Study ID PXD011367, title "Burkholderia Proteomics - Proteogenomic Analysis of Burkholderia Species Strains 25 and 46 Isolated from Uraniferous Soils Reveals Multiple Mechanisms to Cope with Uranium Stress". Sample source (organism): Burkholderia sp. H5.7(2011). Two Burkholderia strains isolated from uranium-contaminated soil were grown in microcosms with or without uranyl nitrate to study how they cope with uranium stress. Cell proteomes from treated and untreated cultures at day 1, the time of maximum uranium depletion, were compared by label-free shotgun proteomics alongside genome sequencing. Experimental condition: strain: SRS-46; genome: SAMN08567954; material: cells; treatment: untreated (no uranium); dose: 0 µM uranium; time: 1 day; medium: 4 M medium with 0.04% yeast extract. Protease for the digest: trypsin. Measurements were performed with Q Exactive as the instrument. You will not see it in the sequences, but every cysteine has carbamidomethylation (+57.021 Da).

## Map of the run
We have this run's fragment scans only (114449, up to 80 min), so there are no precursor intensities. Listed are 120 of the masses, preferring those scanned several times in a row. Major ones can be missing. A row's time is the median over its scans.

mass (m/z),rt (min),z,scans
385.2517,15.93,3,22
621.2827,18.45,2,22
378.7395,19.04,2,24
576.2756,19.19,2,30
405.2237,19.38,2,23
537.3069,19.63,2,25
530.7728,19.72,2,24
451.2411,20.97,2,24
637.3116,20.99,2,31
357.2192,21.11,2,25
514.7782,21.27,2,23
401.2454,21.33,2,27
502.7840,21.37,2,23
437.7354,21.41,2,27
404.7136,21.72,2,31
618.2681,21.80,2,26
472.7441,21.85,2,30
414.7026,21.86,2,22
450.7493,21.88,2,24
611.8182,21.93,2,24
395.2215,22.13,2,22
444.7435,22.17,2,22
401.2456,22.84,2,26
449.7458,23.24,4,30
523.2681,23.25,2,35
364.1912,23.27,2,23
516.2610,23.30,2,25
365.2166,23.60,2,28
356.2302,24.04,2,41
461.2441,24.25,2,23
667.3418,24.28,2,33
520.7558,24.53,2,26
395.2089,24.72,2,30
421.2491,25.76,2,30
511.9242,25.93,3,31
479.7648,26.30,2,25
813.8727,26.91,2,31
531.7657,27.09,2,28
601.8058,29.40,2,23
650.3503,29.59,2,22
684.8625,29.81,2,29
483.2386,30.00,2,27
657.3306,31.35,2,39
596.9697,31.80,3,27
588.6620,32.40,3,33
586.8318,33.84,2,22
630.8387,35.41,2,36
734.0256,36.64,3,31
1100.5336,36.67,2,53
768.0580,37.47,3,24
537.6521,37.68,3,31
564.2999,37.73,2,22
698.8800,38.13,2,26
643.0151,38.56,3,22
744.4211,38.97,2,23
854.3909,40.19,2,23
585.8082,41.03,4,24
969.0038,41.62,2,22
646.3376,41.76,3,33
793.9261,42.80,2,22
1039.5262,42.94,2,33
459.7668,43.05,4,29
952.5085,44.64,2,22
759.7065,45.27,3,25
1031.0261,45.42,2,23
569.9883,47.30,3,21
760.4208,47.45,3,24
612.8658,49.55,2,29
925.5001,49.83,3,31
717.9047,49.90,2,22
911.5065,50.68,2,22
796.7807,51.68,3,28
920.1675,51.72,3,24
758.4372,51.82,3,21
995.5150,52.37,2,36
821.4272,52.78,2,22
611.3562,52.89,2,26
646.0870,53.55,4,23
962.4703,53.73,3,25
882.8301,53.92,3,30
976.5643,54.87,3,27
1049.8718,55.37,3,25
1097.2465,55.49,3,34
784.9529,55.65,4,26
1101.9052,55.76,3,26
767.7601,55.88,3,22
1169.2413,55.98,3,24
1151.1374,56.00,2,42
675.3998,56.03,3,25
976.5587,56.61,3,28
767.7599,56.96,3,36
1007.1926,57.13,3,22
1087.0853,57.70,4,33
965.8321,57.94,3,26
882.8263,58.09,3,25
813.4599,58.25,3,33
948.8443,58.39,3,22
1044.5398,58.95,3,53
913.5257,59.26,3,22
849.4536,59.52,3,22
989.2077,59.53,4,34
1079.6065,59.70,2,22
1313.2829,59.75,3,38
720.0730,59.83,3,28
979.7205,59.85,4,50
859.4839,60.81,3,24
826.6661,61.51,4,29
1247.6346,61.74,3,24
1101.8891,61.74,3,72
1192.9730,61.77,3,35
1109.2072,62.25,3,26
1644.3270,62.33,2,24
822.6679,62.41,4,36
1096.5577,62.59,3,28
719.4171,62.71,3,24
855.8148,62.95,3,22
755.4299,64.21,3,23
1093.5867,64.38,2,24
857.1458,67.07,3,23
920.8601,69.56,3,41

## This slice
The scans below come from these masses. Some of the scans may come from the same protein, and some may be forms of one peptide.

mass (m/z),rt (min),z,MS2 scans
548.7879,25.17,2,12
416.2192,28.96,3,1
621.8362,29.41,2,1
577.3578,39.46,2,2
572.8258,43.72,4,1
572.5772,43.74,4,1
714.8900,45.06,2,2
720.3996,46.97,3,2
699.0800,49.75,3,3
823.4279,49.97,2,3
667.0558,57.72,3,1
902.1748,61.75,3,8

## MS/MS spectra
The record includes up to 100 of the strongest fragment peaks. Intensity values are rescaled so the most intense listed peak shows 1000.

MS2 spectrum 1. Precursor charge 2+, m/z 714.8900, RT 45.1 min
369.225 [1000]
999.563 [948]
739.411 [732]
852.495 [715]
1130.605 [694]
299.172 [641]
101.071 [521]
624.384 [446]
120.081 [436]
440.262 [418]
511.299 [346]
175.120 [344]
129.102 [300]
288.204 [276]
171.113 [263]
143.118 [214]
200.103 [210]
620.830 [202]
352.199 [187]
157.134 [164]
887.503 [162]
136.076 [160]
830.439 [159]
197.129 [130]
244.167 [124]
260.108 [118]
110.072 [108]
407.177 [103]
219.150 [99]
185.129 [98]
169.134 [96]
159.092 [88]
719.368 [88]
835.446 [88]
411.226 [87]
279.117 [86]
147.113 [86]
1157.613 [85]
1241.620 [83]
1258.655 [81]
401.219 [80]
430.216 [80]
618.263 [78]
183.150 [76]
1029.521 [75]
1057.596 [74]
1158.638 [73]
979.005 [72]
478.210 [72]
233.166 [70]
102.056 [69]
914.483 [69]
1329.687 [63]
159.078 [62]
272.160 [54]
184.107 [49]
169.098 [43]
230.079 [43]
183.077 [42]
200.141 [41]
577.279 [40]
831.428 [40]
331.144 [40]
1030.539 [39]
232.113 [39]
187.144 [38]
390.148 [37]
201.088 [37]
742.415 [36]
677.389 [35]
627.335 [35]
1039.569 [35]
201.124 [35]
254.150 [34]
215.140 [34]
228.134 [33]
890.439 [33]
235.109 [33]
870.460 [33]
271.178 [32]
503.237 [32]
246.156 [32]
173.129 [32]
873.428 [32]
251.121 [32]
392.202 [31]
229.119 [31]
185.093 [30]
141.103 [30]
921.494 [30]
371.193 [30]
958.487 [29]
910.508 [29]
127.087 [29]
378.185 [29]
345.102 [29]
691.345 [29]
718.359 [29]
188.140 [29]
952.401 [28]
Ions assigned:
- immonium Q, 101.071
- immonium F, 120.081
- internal-AP-CO, 141.103
- a2, 143.118
- internal-LA-CO, 157.134
- internal-AP, 169.098
- b2, 171.113
- y1, 175.120
- internal-LA, 185.129
- internal-AQ, 200.103
- internal-ID-CO, 201.124
- internal-ID, 229.119
- internal-QM-CO, 232.113
- internal-MF-CO, 251.121
- internal-QM, 260.108
- a3, 271.178
- internal-MF, 279.117
- b3, 299.172
- internal-AQM, 331.144
- y3-NH3, 352.199
- y3, 369.225
- internal-DLAA, 371.193
- internal-MFI, 392.202
- internal-QMF, 407.177
- b4, 430.216
- y4, 440.262
- internal-AQMF, 478.210
- y5, 511.299
- b5, 577.279
- y11-H2O++, 620.830
- y6, 624.384
- y7, 739.411
- y8, 852.495
- y9, 999.563
- y10, 1130.605
- b11, 1157.613
- y11, 1258.655
Ranked matches: {"VAQMFIDLAAPPR": "99%"}

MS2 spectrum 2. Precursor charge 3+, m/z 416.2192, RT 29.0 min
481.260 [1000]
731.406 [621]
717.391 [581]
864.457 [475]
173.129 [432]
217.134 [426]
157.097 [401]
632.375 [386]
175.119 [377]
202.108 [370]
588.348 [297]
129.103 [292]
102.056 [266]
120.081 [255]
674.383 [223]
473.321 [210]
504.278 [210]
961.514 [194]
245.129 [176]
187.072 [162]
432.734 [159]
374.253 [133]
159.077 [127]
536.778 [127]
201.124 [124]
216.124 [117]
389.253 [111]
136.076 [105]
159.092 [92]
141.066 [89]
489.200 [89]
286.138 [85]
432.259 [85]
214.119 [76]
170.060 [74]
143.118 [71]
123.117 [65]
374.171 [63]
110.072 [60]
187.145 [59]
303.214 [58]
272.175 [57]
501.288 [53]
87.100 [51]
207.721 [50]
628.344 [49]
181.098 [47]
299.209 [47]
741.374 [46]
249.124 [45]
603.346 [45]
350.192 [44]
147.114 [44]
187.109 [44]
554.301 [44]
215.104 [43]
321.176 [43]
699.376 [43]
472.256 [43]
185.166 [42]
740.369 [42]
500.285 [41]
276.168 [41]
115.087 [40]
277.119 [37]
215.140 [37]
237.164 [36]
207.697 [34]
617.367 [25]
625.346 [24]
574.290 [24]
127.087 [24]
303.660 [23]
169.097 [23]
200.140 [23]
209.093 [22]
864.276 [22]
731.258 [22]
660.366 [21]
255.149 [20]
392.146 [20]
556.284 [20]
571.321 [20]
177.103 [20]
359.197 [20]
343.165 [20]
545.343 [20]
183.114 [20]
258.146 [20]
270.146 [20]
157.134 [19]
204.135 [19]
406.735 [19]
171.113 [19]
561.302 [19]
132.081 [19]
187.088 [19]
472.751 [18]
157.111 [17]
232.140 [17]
Ions assigned:
- immonium E, 102.056
- immonium F, 120.081
- a2, 129.103
- internal-VA-CO, 143.118
- b2, 157.097
- internal-GE-CO, 159.077
- internal-VA, 171.113
- y1, 175.119
- internal-GE, 187.072
- internal-DV-CO, 187.109
- internal-AK, 200.140
- internal-DV, 215.104
- internal-PF-CO, 217.134
- y4++, 237.164
- internal-PF, 245.129
- internal-FE-CO, 249.124
- a3, 258.146
- internal-FE, 277.119
- b3, 286.138
- internal-VAK, 299.209
- y2, 303.214
- y8+++, 321.176
- y6-H2O++, 350.192
- y6++, 359.197
- internal-EPF, 374.171
- y3, 374.253
- internal-FED, 392.146
- y7++, 432.734
- y8-H2O++, 472.256
- y8-NH3++, 472.751
- y4, 473.321
- y8++, 481.260
- internal-PFED, 489.200
- b10++, 536.778
- y5-NH3, 571.321
- y10++, 574.290
- y5, 588.348
- y6-H2O, 699.376
- y6, 717.391
- y7, 864.457
- y8, 961.514
Ranked matches: {"VGEPFEDVAKR": "99%"}

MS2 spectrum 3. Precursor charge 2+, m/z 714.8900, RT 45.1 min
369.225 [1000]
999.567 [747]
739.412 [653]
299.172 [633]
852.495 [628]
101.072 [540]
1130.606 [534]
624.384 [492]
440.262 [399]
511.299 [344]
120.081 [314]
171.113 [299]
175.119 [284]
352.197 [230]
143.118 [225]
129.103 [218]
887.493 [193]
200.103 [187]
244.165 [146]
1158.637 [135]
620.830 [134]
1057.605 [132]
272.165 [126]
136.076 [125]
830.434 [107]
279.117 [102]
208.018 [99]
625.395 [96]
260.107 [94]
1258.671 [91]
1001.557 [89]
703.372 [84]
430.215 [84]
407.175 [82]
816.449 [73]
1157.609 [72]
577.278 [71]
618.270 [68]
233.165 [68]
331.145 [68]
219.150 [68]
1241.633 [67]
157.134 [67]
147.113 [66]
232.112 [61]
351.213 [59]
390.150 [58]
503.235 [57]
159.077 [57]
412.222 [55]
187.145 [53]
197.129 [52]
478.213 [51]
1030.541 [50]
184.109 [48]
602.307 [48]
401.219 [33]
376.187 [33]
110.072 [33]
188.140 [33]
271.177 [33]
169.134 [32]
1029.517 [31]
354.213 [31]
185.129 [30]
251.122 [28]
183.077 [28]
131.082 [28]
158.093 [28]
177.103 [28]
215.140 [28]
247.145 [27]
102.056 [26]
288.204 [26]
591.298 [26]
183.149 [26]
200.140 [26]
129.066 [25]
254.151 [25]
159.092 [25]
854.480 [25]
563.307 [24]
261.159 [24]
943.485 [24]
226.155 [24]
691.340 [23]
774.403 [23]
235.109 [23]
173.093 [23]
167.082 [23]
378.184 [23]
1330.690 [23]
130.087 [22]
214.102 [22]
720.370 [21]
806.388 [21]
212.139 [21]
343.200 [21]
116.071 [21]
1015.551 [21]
The same precursor as scan 1 and at about the same time. Recurring here: scan 1's y4, y5, y6, y7, y8, y9, y10 and y11.
Ions assigned:
- immonium Q, 101.072
- immonium F, 120.081
- a2, 143.118
- internal-LA-CO, 157.134
- y1-NH3, 158.093
- b2, 171.113
- y1, 175.119
- internal-LA, 185.129
- internal-AQ, 200.103
- internal-QM-CO, 232.112
- internal-FI-CO, 233.165
- internal-MF-CO, 251.122
- internal-QM, 260.107
- internal-FI, 261.159
- a3, 271.177
- internal-MF, 279.117
- b3, 299.172
- internal-AQM, 331.145
- y3-H2O, 351.213
- y3-NH3, 352.197
- y3, 369.225
- internal-FID, 376.187
- internal-QMF, 407.175
- b4, 430.215
- y4, 440.262
- internal-AQMF, 478.213
- y5, 511.299
- b5, 577.278
- y11-H2O++, 620.830
- y6, 624.384
- y7, 739.412
- y8, 852.495
- y9, 999.567
- y10, 1130.606
- b11, 1157.609
- y11-NH3, 1241.633
- y11, 1258.671
Ranked matches: {"VAQMFIDLAAPPR": "99%"}

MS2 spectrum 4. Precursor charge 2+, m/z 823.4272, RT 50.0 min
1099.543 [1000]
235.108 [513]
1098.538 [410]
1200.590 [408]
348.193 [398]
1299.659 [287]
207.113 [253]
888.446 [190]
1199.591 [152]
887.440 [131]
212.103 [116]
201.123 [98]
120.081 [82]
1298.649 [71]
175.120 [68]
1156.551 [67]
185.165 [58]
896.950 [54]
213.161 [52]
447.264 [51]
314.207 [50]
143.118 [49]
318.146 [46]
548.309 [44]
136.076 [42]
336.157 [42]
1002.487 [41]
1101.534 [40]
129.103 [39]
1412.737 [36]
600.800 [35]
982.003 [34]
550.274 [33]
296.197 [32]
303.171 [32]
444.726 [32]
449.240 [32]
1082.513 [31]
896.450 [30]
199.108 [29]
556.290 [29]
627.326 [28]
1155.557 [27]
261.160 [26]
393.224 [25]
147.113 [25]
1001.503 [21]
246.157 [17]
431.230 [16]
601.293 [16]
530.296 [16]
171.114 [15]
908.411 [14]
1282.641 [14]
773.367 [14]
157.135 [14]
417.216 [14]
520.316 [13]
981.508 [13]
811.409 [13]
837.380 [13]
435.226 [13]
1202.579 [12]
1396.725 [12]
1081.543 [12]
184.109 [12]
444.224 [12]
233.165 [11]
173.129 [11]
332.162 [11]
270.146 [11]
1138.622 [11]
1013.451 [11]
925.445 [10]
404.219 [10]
Ions assigned:
- immonium F, 120.081
- immonium Y, 136.076
- internal-TP-CO, 171.114
- internal-VT-CO, 173.129
- y1, 175.120
- internal-PN-CO, 184.109
- internal-IV-CO, 185.165
- internal-TP, 199.108
- internal-VT, 201.123
- a2, 207.113
- internal-PN, 212.103
- internal-IV, 213.161
- internal-FI-CO, 233.165
- b2, 235.108
- y2, 246.157
- internal-FI, 261.160
- internal-IVT-H2O, 296.197
- internal-IVT, 314.207
- internal-PYA, 332.162
- b3, 348.193
- y3, 393.224
- y7++, 444.224
- b4, 447.264
- a5, 520.316
- b5-H2O, 530.296
- b5, 548.309
- y4, 556.290
- y5, 627.326
- y6-NH3, 773.367
- y7, 887.440
- y8, 1001.503
- b9-NH3, 1002.487
- y9, 1098.538
- y10, 1199.591
- y11, 1298.649
Ranked matches: {"SFIVTPNPYAYFAR": "99%"}

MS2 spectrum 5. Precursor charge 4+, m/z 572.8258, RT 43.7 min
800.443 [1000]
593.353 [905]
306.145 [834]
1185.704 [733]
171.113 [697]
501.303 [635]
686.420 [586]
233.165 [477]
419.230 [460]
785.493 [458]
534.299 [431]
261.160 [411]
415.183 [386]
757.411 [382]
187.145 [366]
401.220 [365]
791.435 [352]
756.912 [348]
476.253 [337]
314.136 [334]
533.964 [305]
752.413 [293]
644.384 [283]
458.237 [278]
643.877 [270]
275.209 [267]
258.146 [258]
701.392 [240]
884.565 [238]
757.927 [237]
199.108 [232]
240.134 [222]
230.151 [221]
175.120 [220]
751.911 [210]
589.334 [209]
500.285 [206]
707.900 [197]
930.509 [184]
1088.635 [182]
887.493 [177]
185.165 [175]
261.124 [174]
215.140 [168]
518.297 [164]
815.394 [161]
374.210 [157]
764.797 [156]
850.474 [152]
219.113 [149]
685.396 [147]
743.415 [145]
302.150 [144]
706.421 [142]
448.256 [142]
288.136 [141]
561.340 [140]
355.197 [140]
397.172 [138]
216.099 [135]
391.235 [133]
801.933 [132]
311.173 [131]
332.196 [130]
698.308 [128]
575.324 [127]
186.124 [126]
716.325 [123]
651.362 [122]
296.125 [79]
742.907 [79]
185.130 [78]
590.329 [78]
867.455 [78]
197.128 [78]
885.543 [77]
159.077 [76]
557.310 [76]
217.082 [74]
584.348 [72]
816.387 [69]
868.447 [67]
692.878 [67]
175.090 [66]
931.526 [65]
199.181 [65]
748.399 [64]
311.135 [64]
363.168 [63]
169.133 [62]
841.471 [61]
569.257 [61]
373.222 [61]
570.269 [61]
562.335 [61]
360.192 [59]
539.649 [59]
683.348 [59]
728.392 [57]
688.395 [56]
Ions assigned:
- internal-SA, 159.077
- internal-VP-CO, 169.133
- b2, 171.113
- internal-GK, 186.124
- internal-VP, 197.128
- internal-PT, 199.108
- internal-TD, 217.082
- internal-AF, 219.113
- a3, 230.151
- internal-FL-CO, 233.165
- b3-H2O, 240.134
- b3, 258.146
- internal-FL, 261.160
- y2, 275.209
- internal-SAF-H2O, 288.136
- internal-PTD-H2O, 296.125
- internal-PGF, 302.150
- internal-SAF, 306.145
- b4-H2O, 311.173
- internal-PTD, 314.136
- internal-AFL, 332.196
- internal-KPE, 355.197
- internal-PGFV, 401.220
- internal-PTDT, 415.183
- internal-ISAF, 419.230
- a5, 448.256
- b5-H2O, 458.237
- b5, 476.253
- internal-PGFVV, 500.285
- y4, 501.303
- y15+++, 533.964
- y15+++ isotope, 534.299
- internal-PGFVVG, 557.310
- a6, 561.340
- internal-PTDTPG, 569.257
- y11-H2O++, 584.348
- b6, 589.334
- y11++, 593.353
- y12++, 643.877
- y12++ isotope, 644.384
- y6, 686.420
- b7, 688.395
- y13-NH3++, 692.878
- y13++, 701.392
- y14-H2O++, 742.907
- y14-H2O++ isotope, 743.415
- y14++, 751.911
- y14++ isotope, 752.413
- y7, 785.493
- y15-H2O++, 791.435
- y15++, 800.443
- y16-NH3++, 841.471
- y8, 884.565
- y10, 1088.635
- y11, 1185.704
Ranked matches: {"GISAFLVPTDTPGFVVGKPEKK as its M+1 isotope": "99%"}

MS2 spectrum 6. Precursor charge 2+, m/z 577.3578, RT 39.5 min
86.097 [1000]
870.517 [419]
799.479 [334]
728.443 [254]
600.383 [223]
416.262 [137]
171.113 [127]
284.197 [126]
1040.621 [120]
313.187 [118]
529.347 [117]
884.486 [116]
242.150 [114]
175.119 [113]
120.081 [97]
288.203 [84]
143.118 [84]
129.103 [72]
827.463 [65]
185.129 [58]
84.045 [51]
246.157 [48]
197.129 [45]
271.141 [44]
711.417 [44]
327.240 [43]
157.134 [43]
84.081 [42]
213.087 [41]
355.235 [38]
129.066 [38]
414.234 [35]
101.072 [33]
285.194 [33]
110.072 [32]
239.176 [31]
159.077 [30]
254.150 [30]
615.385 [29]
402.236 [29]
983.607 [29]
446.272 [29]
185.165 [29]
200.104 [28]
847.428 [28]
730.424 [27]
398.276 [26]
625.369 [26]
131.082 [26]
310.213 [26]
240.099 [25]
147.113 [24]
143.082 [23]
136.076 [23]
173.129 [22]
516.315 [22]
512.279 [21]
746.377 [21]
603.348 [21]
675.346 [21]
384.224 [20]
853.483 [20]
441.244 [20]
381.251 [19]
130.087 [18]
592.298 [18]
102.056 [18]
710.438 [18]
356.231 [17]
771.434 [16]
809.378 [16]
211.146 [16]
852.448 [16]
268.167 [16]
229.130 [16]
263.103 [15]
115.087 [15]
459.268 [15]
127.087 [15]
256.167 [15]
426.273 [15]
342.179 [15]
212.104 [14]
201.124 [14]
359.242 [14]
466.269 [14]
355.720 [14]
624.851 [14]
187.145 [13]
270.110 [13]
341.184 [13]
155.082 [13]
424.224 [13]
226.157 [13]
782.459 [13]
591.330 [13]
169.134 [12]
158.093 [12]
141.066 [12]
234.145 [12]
Ions assigned:
- immonium Q-NH3, 84.045
- immonium L/I, 86.097
- immonium Q, 101.072
- internal-AA-CO, 115.087
- internal-AA, 143.082
- a2, 143.118
- internal-IA-CO, 157.134
- y1-NH3, 158.093
- b2, 171.113
- y1, 175.119
- internal-IA, 185.129
- internal-AQ, 200.104
- y2-NH3, 229.130
- internal-GIA, 242.150
- y2, 246.157
- internal-IAA, 256.167
- internal-AAQ, 271.141
- b3, 284.197
- internal-QAL, 313.187
- a4, 327.240
- internal-AAQA, 342.179
- b4, 355.235
- y3, 359.242
- internal-IAAQ, 384.224
- a5, 398.276
- y4, 416.262
- b5, 426.273
- y5, 529.347
- y6, 600.383
- b7, 625.369
- y7-NH3, 711.417
- y7, 728.443
- y8-NH3, 782.459
- y8, 799.479
- y9-NH3, 853.483
- y9, 870.517
- y10, 983.607
- y11, 1040.621
Ranked matches: {"IGIAAQALGIAR": "99%"}

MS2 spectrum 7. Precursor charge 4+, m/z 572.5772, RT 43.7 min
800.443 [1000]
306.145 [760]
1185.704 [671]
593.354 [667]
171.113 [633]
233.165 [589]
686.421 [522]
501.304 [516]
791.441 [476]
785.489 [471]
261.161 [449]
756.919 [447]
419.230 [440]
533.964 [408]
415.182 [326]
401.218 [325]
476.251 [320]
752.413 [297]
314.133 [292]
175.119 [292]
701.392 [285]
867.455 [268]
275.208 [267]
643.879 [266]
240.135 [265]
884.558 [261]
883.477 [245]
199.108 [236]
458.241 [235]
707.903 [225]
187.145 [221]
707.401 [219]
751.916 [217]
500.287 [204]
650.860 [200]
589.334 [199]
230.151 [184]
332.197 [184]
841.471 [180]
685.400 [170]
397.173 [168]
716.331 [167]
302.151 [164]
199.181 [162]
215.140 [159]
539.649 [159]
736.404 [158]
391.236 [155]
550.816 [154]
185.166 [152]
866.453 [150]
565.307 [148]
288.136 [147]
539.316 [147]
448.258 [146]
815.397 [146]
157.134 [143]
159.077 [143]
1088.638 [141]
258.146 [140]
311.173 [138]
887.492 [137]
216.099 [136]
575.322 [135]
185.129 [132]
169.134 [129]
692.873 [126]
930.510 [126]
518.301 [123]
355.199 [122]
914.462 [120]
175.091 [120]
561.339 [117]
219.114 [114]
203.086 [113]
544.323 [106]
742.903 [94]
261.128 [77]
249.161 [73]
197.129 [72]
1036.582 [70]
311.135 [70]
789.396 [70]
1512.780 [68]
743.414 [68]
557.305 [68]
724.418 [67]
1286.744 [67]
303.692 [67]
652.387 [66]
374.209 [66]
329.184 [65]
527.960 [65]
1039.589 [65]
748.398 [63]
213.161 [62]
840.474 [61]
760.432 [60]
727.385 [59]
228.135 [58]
Ions assigned:
- internal-SA, 159.077
- internal-VP-CO, 169.134
- b2, 171.113
- internal-LV-CO, 185.166
- internal-VP, 197.129
- internal-PT, 199.108
- internal-LV, 213.161
- internal-AF, 219.114
- a3, 230.151
- internal-FL-CO, 233.165
- b3-H2O, 240.135
- b3, 258.146
- internal-FL, 261.161
- y2, 275.208
- internal-SAF-H2O, 288.136
- internal-PGF, 302.151
- internal-SAF, 306.145
- b4-H2O, 311.173
- internal-PTD, 314.133
- b4, 329.184
- internal-AFL, 332.197
- internal-KPE, 355.199
- internal-PGFV, 401.218
- internal-PTDT, 415.182
- internal-ISAF, 419.230
- a5, 448.258
- b5-H2O, 458.241
- b5, 476.251
- internal-PGFVV, 500.287
- y4, 501.304
- y15+++, 533.964
- a6, 561.339
- b6, 589.334
- y11++, 593.354
- y12++, 643.879
- y6, 686.421
- y13-NH3++, 692.873
- y13++, 701.392
- y14++, 751.916
- y14++ isotope, 752.413
- y7, 785.489
- y15-H2O++, 791.441
- y15++, 800.443
- y16-NH3++, 841.471
- y8, 884.558
- y10, 1088.638
- y11, 1185.704
- y12, 1286.744
Ranked matches: {"GISAFLVPTDTPGFVVGKPEKK": "99%"}

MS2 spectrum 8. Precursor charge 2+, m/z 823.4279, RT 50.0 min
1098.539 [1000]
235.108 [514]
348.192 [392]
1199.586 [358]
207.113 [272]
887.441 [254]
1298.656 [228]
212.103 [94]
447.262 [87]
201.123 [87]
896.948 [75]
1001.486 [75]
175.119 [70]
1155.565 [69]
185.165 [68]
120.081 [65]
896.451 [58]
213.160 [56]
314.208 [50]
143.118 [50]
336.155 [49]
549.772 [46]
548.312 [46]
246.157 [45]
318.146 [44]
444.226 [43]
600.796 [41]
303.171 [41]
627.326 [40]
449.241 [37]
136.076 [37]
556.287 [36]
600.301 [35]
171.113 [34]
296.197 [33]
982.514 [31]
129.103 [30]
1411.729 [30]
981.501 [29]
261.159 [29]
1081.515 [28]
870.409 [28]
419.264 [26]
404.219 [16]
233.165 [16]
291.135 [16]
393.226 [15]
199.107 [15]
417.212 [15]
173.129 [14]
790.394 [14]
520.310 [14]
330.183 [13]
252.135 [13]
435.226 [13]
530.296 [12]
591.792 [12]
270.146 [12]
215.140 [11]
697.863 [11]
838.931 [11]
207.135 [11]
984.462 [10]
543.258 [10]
Same precursor as scan 4 and at about the same time. Shared peaks include scan 4's y4, y5, y7, y7++, y8, y9, y10 and y11.
Ions assigned:
- immonium F, 120.081
- immonium Y, 136.076
- internal-TP-CO, 171.113
- internal-VT-CO, 173.129
- y1, 175.119
- internal-IV-CO, 185.165
- internal-TP, 199.107
- internal-VT, 201.123
- a2, 207.113
- internal-PN, 212.103
- internal-IV, 213.160
- internal-FI-CO, 233.165
- b2, 235.108
- y2, 246.157
- internal-FI, 261.159
- internal-IVT-H2O, 296.197
- internal-IVT, 314.208
- b3-H2O, 330.183
- b3, 348.192
- y3, 393.226
- a4, 419.264
- y7++, 444.226
- b4, 447.262
- a5, 520.310
- b5-H2O, 530.296
- internal-PNPYA, 543.258
- b5, 548.312
- y9++, 549.772
- y4, 556.287
- y10++, 600.301
- y5, 627.326
- y12-NH3++, 697.863
- y6, 790.394
- y7-NH3, 870.409
- y7, 887.441
- y8-NH3, 984.462
- y8, 1001.486
- y9-NH3, 1081.515
- y9, 1098.539
- y10, 1199.586
- y11, 1298.656
- y12, 1411.729
Ranked matches: {"SFIVTPNPYAYFAR": "99%"}

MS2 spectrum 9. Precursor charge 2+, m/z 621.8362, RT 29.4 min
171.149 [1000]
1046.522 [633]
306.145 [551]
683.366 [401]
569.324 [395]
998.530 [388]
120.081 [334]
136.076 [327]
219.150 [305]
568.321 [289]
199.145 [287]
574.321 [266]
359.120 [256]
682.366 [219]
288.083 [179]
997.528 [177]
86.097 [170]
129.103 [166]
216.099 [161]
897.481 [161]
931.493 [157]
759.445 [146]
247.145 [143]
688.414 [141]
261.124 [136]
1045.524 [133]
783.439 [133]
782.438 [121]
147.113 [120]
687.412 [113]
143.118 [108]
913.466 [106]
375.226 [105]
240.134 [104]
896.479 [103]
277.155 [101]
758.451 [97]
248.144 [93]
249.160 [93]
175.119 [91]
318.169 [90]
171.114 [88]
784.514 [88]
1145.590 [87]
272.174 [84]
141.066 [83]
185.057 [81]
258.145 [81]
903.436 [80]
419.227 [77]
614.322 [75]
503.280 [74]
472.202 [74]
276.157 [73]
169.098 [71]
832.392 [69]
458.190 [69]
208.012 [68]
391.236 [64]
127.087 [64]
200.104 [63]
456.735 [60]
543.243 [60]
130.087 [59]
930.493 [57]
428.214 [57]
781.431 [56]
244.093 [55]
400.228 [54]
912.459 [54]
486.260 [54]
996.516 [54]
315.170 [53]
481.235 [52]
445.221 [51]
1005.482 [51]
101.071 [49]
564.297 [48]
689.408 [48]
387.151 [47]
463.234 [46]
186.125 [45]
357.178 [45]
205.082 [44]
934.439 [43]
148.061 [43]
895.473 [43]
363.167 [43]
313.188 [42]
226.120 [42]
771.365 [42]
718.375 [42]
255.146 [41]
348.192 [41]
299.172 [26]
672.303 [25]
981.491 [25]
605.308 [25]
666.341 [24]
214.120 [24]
Ions assigned:
- immonium F, 120.081
- y1, 175.119
- a2, 219.150
- b2, 247.145
- y2-NH3, 255.146
- y2, 272.174
- b3, 348.192
- y4, 400.228
- y6, 568.321
- y7, 682.366
- y8, 781.431
- y9, 895.473
- y10, 996.516
Ranked matches: {"VFTNVNPAGAPR": "90%"}

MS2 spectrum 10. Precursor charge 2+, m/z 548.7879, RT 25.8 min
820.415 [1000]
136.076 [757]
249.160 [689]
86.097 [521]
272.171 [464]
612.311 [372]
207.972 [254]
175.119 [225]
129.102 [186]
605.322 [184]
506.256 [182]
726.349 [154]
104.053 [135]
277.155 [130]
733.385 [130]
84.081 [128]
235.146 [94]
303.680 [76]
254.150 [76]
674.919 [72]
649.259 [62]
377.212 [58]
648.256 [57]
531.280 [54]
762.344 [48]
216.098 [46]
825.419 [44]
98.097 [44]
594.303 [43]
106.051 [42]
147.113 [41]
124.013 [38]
Ions assigned:
- immonium L/I, 86.097
- immonium Y, 136.076
- y1, 175.119
- internal-SQ, 216.098
- a2, 249.160
- b2, 277.155
- y3, 377.212
- y4, 506.256
- y5, 605.322
- y6, 733.385
- y7, 820.415
Ranked matches: {"YLSQVETTR": "99%"}

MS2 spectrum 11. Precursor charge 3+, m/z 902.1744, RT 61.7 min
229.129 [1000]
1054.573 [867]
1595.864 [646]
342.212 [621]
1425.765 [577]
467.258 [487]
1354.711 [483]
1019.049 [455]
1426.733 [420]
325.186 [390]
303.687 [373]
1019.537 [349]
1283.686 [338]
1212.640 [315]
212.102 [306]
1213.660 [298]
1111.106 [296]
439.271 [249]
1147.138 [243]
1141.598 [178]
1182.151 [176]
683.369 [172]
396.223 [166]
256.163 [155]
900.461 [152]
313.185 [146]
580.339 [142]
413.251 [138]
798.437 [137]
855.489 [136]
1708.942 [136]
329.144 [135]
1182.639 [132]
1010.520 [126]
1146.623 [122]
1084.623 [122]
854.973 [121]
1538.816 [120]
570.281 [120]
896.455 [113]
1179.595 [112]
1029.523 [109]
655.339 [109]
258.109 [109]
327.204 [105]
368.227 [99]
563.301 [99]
Ions assigned: nothing assigned
Ranked matches: no confident match

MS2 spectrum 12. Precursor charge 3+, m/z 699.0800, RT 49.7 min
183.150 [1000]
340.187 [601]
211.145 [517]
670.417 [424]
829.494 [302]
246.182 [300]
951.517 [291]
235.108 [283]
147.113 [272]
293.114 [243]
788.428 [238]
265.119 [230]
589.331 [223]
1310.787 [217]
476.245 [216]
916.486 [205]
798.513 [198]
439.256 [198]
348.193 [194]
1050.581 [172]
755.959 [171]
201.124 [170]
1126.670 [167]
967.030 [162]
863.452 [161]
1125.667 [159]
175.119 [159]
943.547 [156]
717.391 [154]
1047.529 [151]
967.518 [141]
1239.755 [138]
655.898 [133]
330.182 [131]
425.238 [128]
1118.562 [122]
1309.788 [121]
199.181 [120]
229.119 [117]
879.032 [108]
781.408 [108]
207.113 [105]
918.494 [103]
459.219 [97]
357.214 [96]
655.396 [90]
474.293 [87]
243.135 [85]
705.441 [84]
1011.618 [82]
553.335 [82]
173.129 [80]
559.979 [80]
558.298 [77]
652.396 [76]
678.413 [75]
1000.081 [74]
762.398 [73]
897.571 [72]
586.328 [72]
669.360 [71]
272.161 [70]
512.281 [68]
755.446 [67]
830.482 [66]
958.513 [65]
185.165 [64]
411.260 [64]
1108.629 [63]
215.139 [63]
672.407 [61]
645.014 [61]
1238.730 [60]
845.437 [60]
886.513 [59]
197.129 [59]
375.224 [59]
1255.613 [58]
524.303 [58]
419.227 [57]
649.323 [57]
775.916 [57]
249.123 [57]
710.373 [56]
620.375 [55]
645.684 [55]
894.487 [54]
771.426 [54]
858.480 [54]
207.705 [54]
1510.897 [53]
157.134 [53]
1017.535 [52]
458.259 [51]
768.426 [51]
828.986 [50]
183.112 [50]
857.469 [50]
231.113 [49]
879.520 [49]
Ions assigned: nothing assigned
Ranked matches: no peptide assigned
Some peaks fit a peptide that may have been co-isolated: YAIVGIAEYALSK (2+), giving y1 147.113, b2 235.108, b3 348.193, y6 710.373, y7 781.408, y8 894.487, y9 951.517, y10 1050.581

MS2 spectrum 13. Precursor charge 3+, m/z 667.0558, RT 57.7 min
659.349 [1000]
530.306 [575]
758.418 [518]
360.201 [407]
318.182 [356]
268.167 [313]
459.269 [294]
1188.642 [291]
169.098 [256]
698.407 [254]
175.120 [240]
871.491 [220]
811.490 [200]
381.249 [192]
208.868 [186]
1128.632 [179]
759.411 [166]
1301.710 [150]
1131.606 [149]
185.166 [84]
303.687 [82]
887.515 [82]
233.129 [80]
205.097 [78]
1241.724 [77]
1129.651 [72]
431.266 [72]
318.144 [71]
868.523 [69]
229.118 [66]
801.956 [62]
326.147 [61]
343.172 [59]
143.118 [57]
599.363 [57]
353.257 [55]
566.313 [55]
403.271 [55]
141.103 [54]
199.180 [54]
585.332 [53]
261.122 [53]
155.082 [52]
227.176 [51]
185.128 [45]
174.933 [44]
Ions assigned:
- internal-PA-CO, 141.103
- internal-GP, 155.082
- internal-PA, 169.098
- y1, 175.120
- internal-IL-CO, 199.180
- b2, 205.097
- internal-IL, 227.176
- internal-VE, 229.118
- internal-PY-CO, 233.129
- internal-PY, 261.122
- internal-PAV, 268.167
- internal-GPY, 318.144
- b3, 318.182
- y3-NH3, 343.172
- y3, 360.201
- internal-GILP, 381.249
- a4, 403.271
- b4, 431.266
- y4, 459.269
- y5, 530.306
- y10++, 566.313
- b6, 599.363
- y6, 659.349
- y7, 758.418
- b9, 868.523
- y8, 871.491
- b11, 1128.632
- y10, 1131.606
- y11, 1188.642
- b12, 1241.724
- y12, 1301.710
Ranked matches: {"FGILPAVIGPYLVEAVGQR": "99%"}

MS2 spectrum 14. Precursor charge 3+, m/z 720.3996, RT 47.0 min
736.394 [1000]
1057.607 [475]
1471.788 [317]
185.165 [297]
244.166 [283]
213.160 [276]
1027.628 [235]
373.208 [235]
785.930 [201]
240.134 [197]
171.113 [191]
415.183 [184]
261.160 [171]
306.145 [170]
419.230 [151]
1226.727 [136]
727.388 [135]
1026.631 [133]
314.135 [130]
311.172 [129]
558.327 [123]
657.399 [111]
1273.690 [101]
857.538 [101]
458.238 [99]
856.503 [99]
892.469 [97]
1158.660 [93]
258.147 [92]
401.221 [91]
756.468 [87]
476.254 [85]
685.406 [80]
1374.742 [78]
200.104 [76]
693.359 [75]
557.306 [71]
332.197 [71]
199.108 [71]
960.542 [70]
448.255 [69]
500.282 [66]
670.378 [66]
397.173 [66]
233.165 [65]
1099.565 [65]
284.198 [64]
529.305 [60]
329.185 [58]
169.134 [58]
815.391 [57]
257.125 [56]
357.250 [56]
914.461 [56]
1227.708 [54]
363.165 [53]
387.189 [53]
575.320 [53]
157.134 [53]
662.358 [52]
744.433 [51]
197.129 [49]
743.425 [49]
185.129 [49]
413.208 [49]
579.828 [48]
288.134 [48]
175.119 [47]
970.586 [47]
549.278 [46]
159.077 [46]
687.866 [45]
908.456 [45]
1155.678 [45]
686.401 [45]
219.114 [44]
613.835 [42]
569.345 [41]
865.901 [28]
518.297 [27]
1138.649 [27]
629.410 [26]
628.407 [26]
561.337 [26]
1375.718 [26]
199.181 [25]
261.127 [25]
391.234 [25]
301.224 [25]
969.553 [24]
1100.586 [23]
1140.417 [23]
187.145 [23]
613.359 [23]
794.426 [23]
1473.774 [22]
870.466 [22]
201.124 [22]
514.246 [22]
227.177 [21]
Compared with scan 7, the neutral mass is about 128.10 Da lighter. The peaks in common include scan 7's b2, b3, b4 and b5. Moved by the same mass: scan 7's y4 to 373.208 (y3 here), y6 to 558.327 (y5 here), y7 to 657.399 (y6 here), y8 to 756.468 (y7 here), y10 to 960.542 (y9 here).
Ions assigned:
- internal-SA, 159.077
- internal-VP-CO, 169.134
- b2, 171.113
- internal-LV-CO, 185.165
- internal-VP, 197.129
- internal-PT, 199.108
- internal-IS, 201.124
- internal-LV, 213.160
- internal-AF, 219.114
- internal-FL-CO, 233.165
- b3-H2O, 240.134
- b3, 258.147
- internal-FL, 261.160
- internal-SAF-H2O, 288.134
- internal-SAF, 306.145
- b4-H2O, 311.172
- internal-PTD, 314.135
- b4, 329.185
- internal-AFL, 332.197
- y3, 373.208
- internal-PGFV, 401.221
- internal-VPTD, 413.208
- internal-PTDT, 415.183
- internal-ISAF, 419.230
- a5, 448.255
- b5-H2O, 458.238
- b5, 476.254
- y10++, 529.305
- y5, 558.327
- y11++, 579.828
- y6, 657.399
- y13++, 687.866
- y14-H2O++, 727.388
- y14++, 736.394
- y7, 756.468
- y15++, 785.930
- y9, 960.542
- y10, 1057.607
- y11, 1158.660
- y12, 1273.690
- y13, 1374.742
- y14, 1471.788
Ranked matches: {"GISAFLVPTDTPGFVVGKPEK": "99%"}

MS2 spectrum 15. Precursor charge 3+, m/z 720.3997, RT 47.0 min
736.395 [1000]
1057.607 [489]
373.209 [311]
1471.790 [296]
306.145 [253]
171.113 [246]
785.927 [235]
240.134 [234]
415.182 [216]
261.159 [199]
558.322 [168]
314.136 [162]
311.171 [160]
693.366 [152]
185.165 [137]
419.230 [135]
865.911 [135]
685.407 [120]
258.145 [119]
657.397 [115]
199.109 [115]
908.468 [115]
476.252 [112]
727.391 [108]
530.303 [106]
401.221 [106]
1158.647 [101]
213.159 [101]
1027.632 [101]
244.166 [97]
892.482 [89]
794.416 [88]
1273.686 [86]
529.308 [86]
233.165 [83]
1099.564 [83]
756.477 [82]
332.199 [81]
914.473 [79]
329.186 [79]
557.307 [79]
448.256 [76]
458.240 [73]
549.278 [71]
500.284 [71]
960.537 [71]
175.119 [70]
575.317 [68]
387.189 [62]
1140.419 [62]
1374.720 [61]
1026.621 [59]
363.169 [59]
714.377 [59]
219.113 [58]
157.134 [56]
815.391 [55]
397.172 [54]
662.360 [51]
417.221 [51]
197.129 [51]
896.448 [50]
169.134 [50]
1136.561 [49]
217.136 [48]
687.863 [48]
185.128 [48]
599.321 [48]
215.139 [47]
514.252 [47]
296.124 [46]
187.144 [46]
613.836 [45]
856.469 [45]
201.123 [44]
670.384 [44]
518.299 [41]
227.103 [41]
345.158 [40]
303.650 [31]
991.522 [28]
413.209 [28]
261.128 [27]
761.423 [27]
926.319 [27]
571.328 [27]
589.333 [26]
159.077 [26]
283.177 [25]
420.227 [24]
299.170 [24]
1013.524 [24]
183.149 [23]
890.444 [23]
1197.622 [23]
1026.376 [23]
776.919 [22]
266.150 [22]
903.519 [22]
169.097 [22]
Same precursor as scan 14 and at about the same time. Shared peaks include scan 14's y10++, y11, y12, y13, y13++, y14, y14++ and y15++.
Ions assigned:
- internal-SA, 159.077
- internal-VP-CO, 169.134
- b2, 171.113
- internal-LV-CO, 185.165
- internal-VP, 197.129
- internal-PT, 199.109
- internal-IS, 201.123
- internal-LV, 213.159
- internal-AF, 219.113
- internal-PE, 227.103
- internal-FL-CO, 233.165
- b3-H2O, 240.134
- b3, 258.145
- internal-FL, 261.159
- internal-GKP, 283.177
- internal-PTD-H2O, 296.124
- internal-SAF, 306.145
- b4-H2O, 311.171
- internal-PTD, 314.136
- b4, 329.186
- internal-AFL, 332.199
- y3, 373.209
- internal-PGFV, 401.221
- internal-PTDT, 415.182
- internal-ISAF, 419.230
- a5, 448.256
- b5-H2O, 458.240
- b5, 476.252
- internal-PGFVV, 500.284
- y10++, 529.308
- internal-PGFVVG, 557.307
- y5, 558.322
- b6-H2O, 571.328
- b6, 589.333
- y6, 657.397
- b7-H2O, 670.384
- y13++, 687.863
- y14-H2O++, 727.391
- y14++, 736.395
- y15-H2O++, 776.919
- y15++, 785.927
- y8, 903.519
- y9, 960.537
- y10, 1057.607
- y11, 1158.647
- y12, 1273.686
- y13, 1374.720
- y14, 1471.790
Ranked matches: {"GISAFLVPTDTPGFVVGKPEK": "99%"}

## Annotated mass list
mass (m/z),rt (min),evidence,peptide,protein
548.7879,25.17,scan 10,YLSQVETTR,lpxD
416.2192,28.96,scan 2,VGEPFEDVAKR,3-deoxy-D-manno-oct-2-ulosonic acid (Kdo) hydroxylase (A0A2S8IBF4)
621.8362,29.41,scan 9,VFTNVNPAGAPR,3-deoxy-D-manno-oct-2-ulosonic acid (Kdo) hydroxylase (A0A2S8IBF4)
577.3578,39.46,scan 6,IGIAAQALGIAR,3-sulfinopropanoyl-CoA desulfinase (A0AB74CYL8)
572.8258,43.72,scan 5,GISAFLVPTDTPGFVVGKPEKK as its M+1 isotope,3-sulfinopropanoyl-CoA desulfinase (A0AB74CYL8)
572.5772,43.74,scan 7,GISAFLVPTDTPGFVVGKPEKK,3-sulfinopropanoyl-CoA desulfinase (A0AB74CYL8)
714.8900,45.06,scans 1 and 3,VAQMFIDLAAPPR,lpxD
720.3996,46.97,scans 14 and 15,GISAFLVPTDTPGFVVGKPEK,3-sulfinopropanoyl-CoA desulfinase (A0AB74CYL8)
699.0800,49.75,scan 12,unknown,-
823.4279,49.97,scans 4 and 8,SFIVTPNPYAYFAR,lpxD
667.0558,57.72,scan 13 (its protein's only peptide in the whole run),FGILPAVIGPYLVEAVGQR,Enoyl-CoA hydratase (A0A103ZJT0) (rests on one peptide)
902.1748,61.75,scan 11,unknown,-

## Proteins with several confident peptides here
- Scans 1, 3, 4, 8 and 10: 3 peptides of UDP-3-O-acylglucosamine N-acyltransferase (lpxD, A0A119MMQ1, Burkholderia ubonensis). These scans cover residues 46-54 and 76-102 of its 360 residues.
- Scans 2 and 9: 2 peptides of 3-deoxy-D-manno-oct-2-ulosonic acid (Kdo) hydroxylase (C5615_31015, A0A2S8IBF4, Burkholderia cepacia). These scans cover residues 157-168 and 172-182 of its 294 residues.
- Scans 5, 6, 7, 14 and 15: 3 peptides of 3-sulfinopropanoyl-CoA desulfinase (DF015_29010, A0AB74CYL8, Burkholderia ubonensis). These scans cover residues 180-201 and 244-255 of its 377 residues.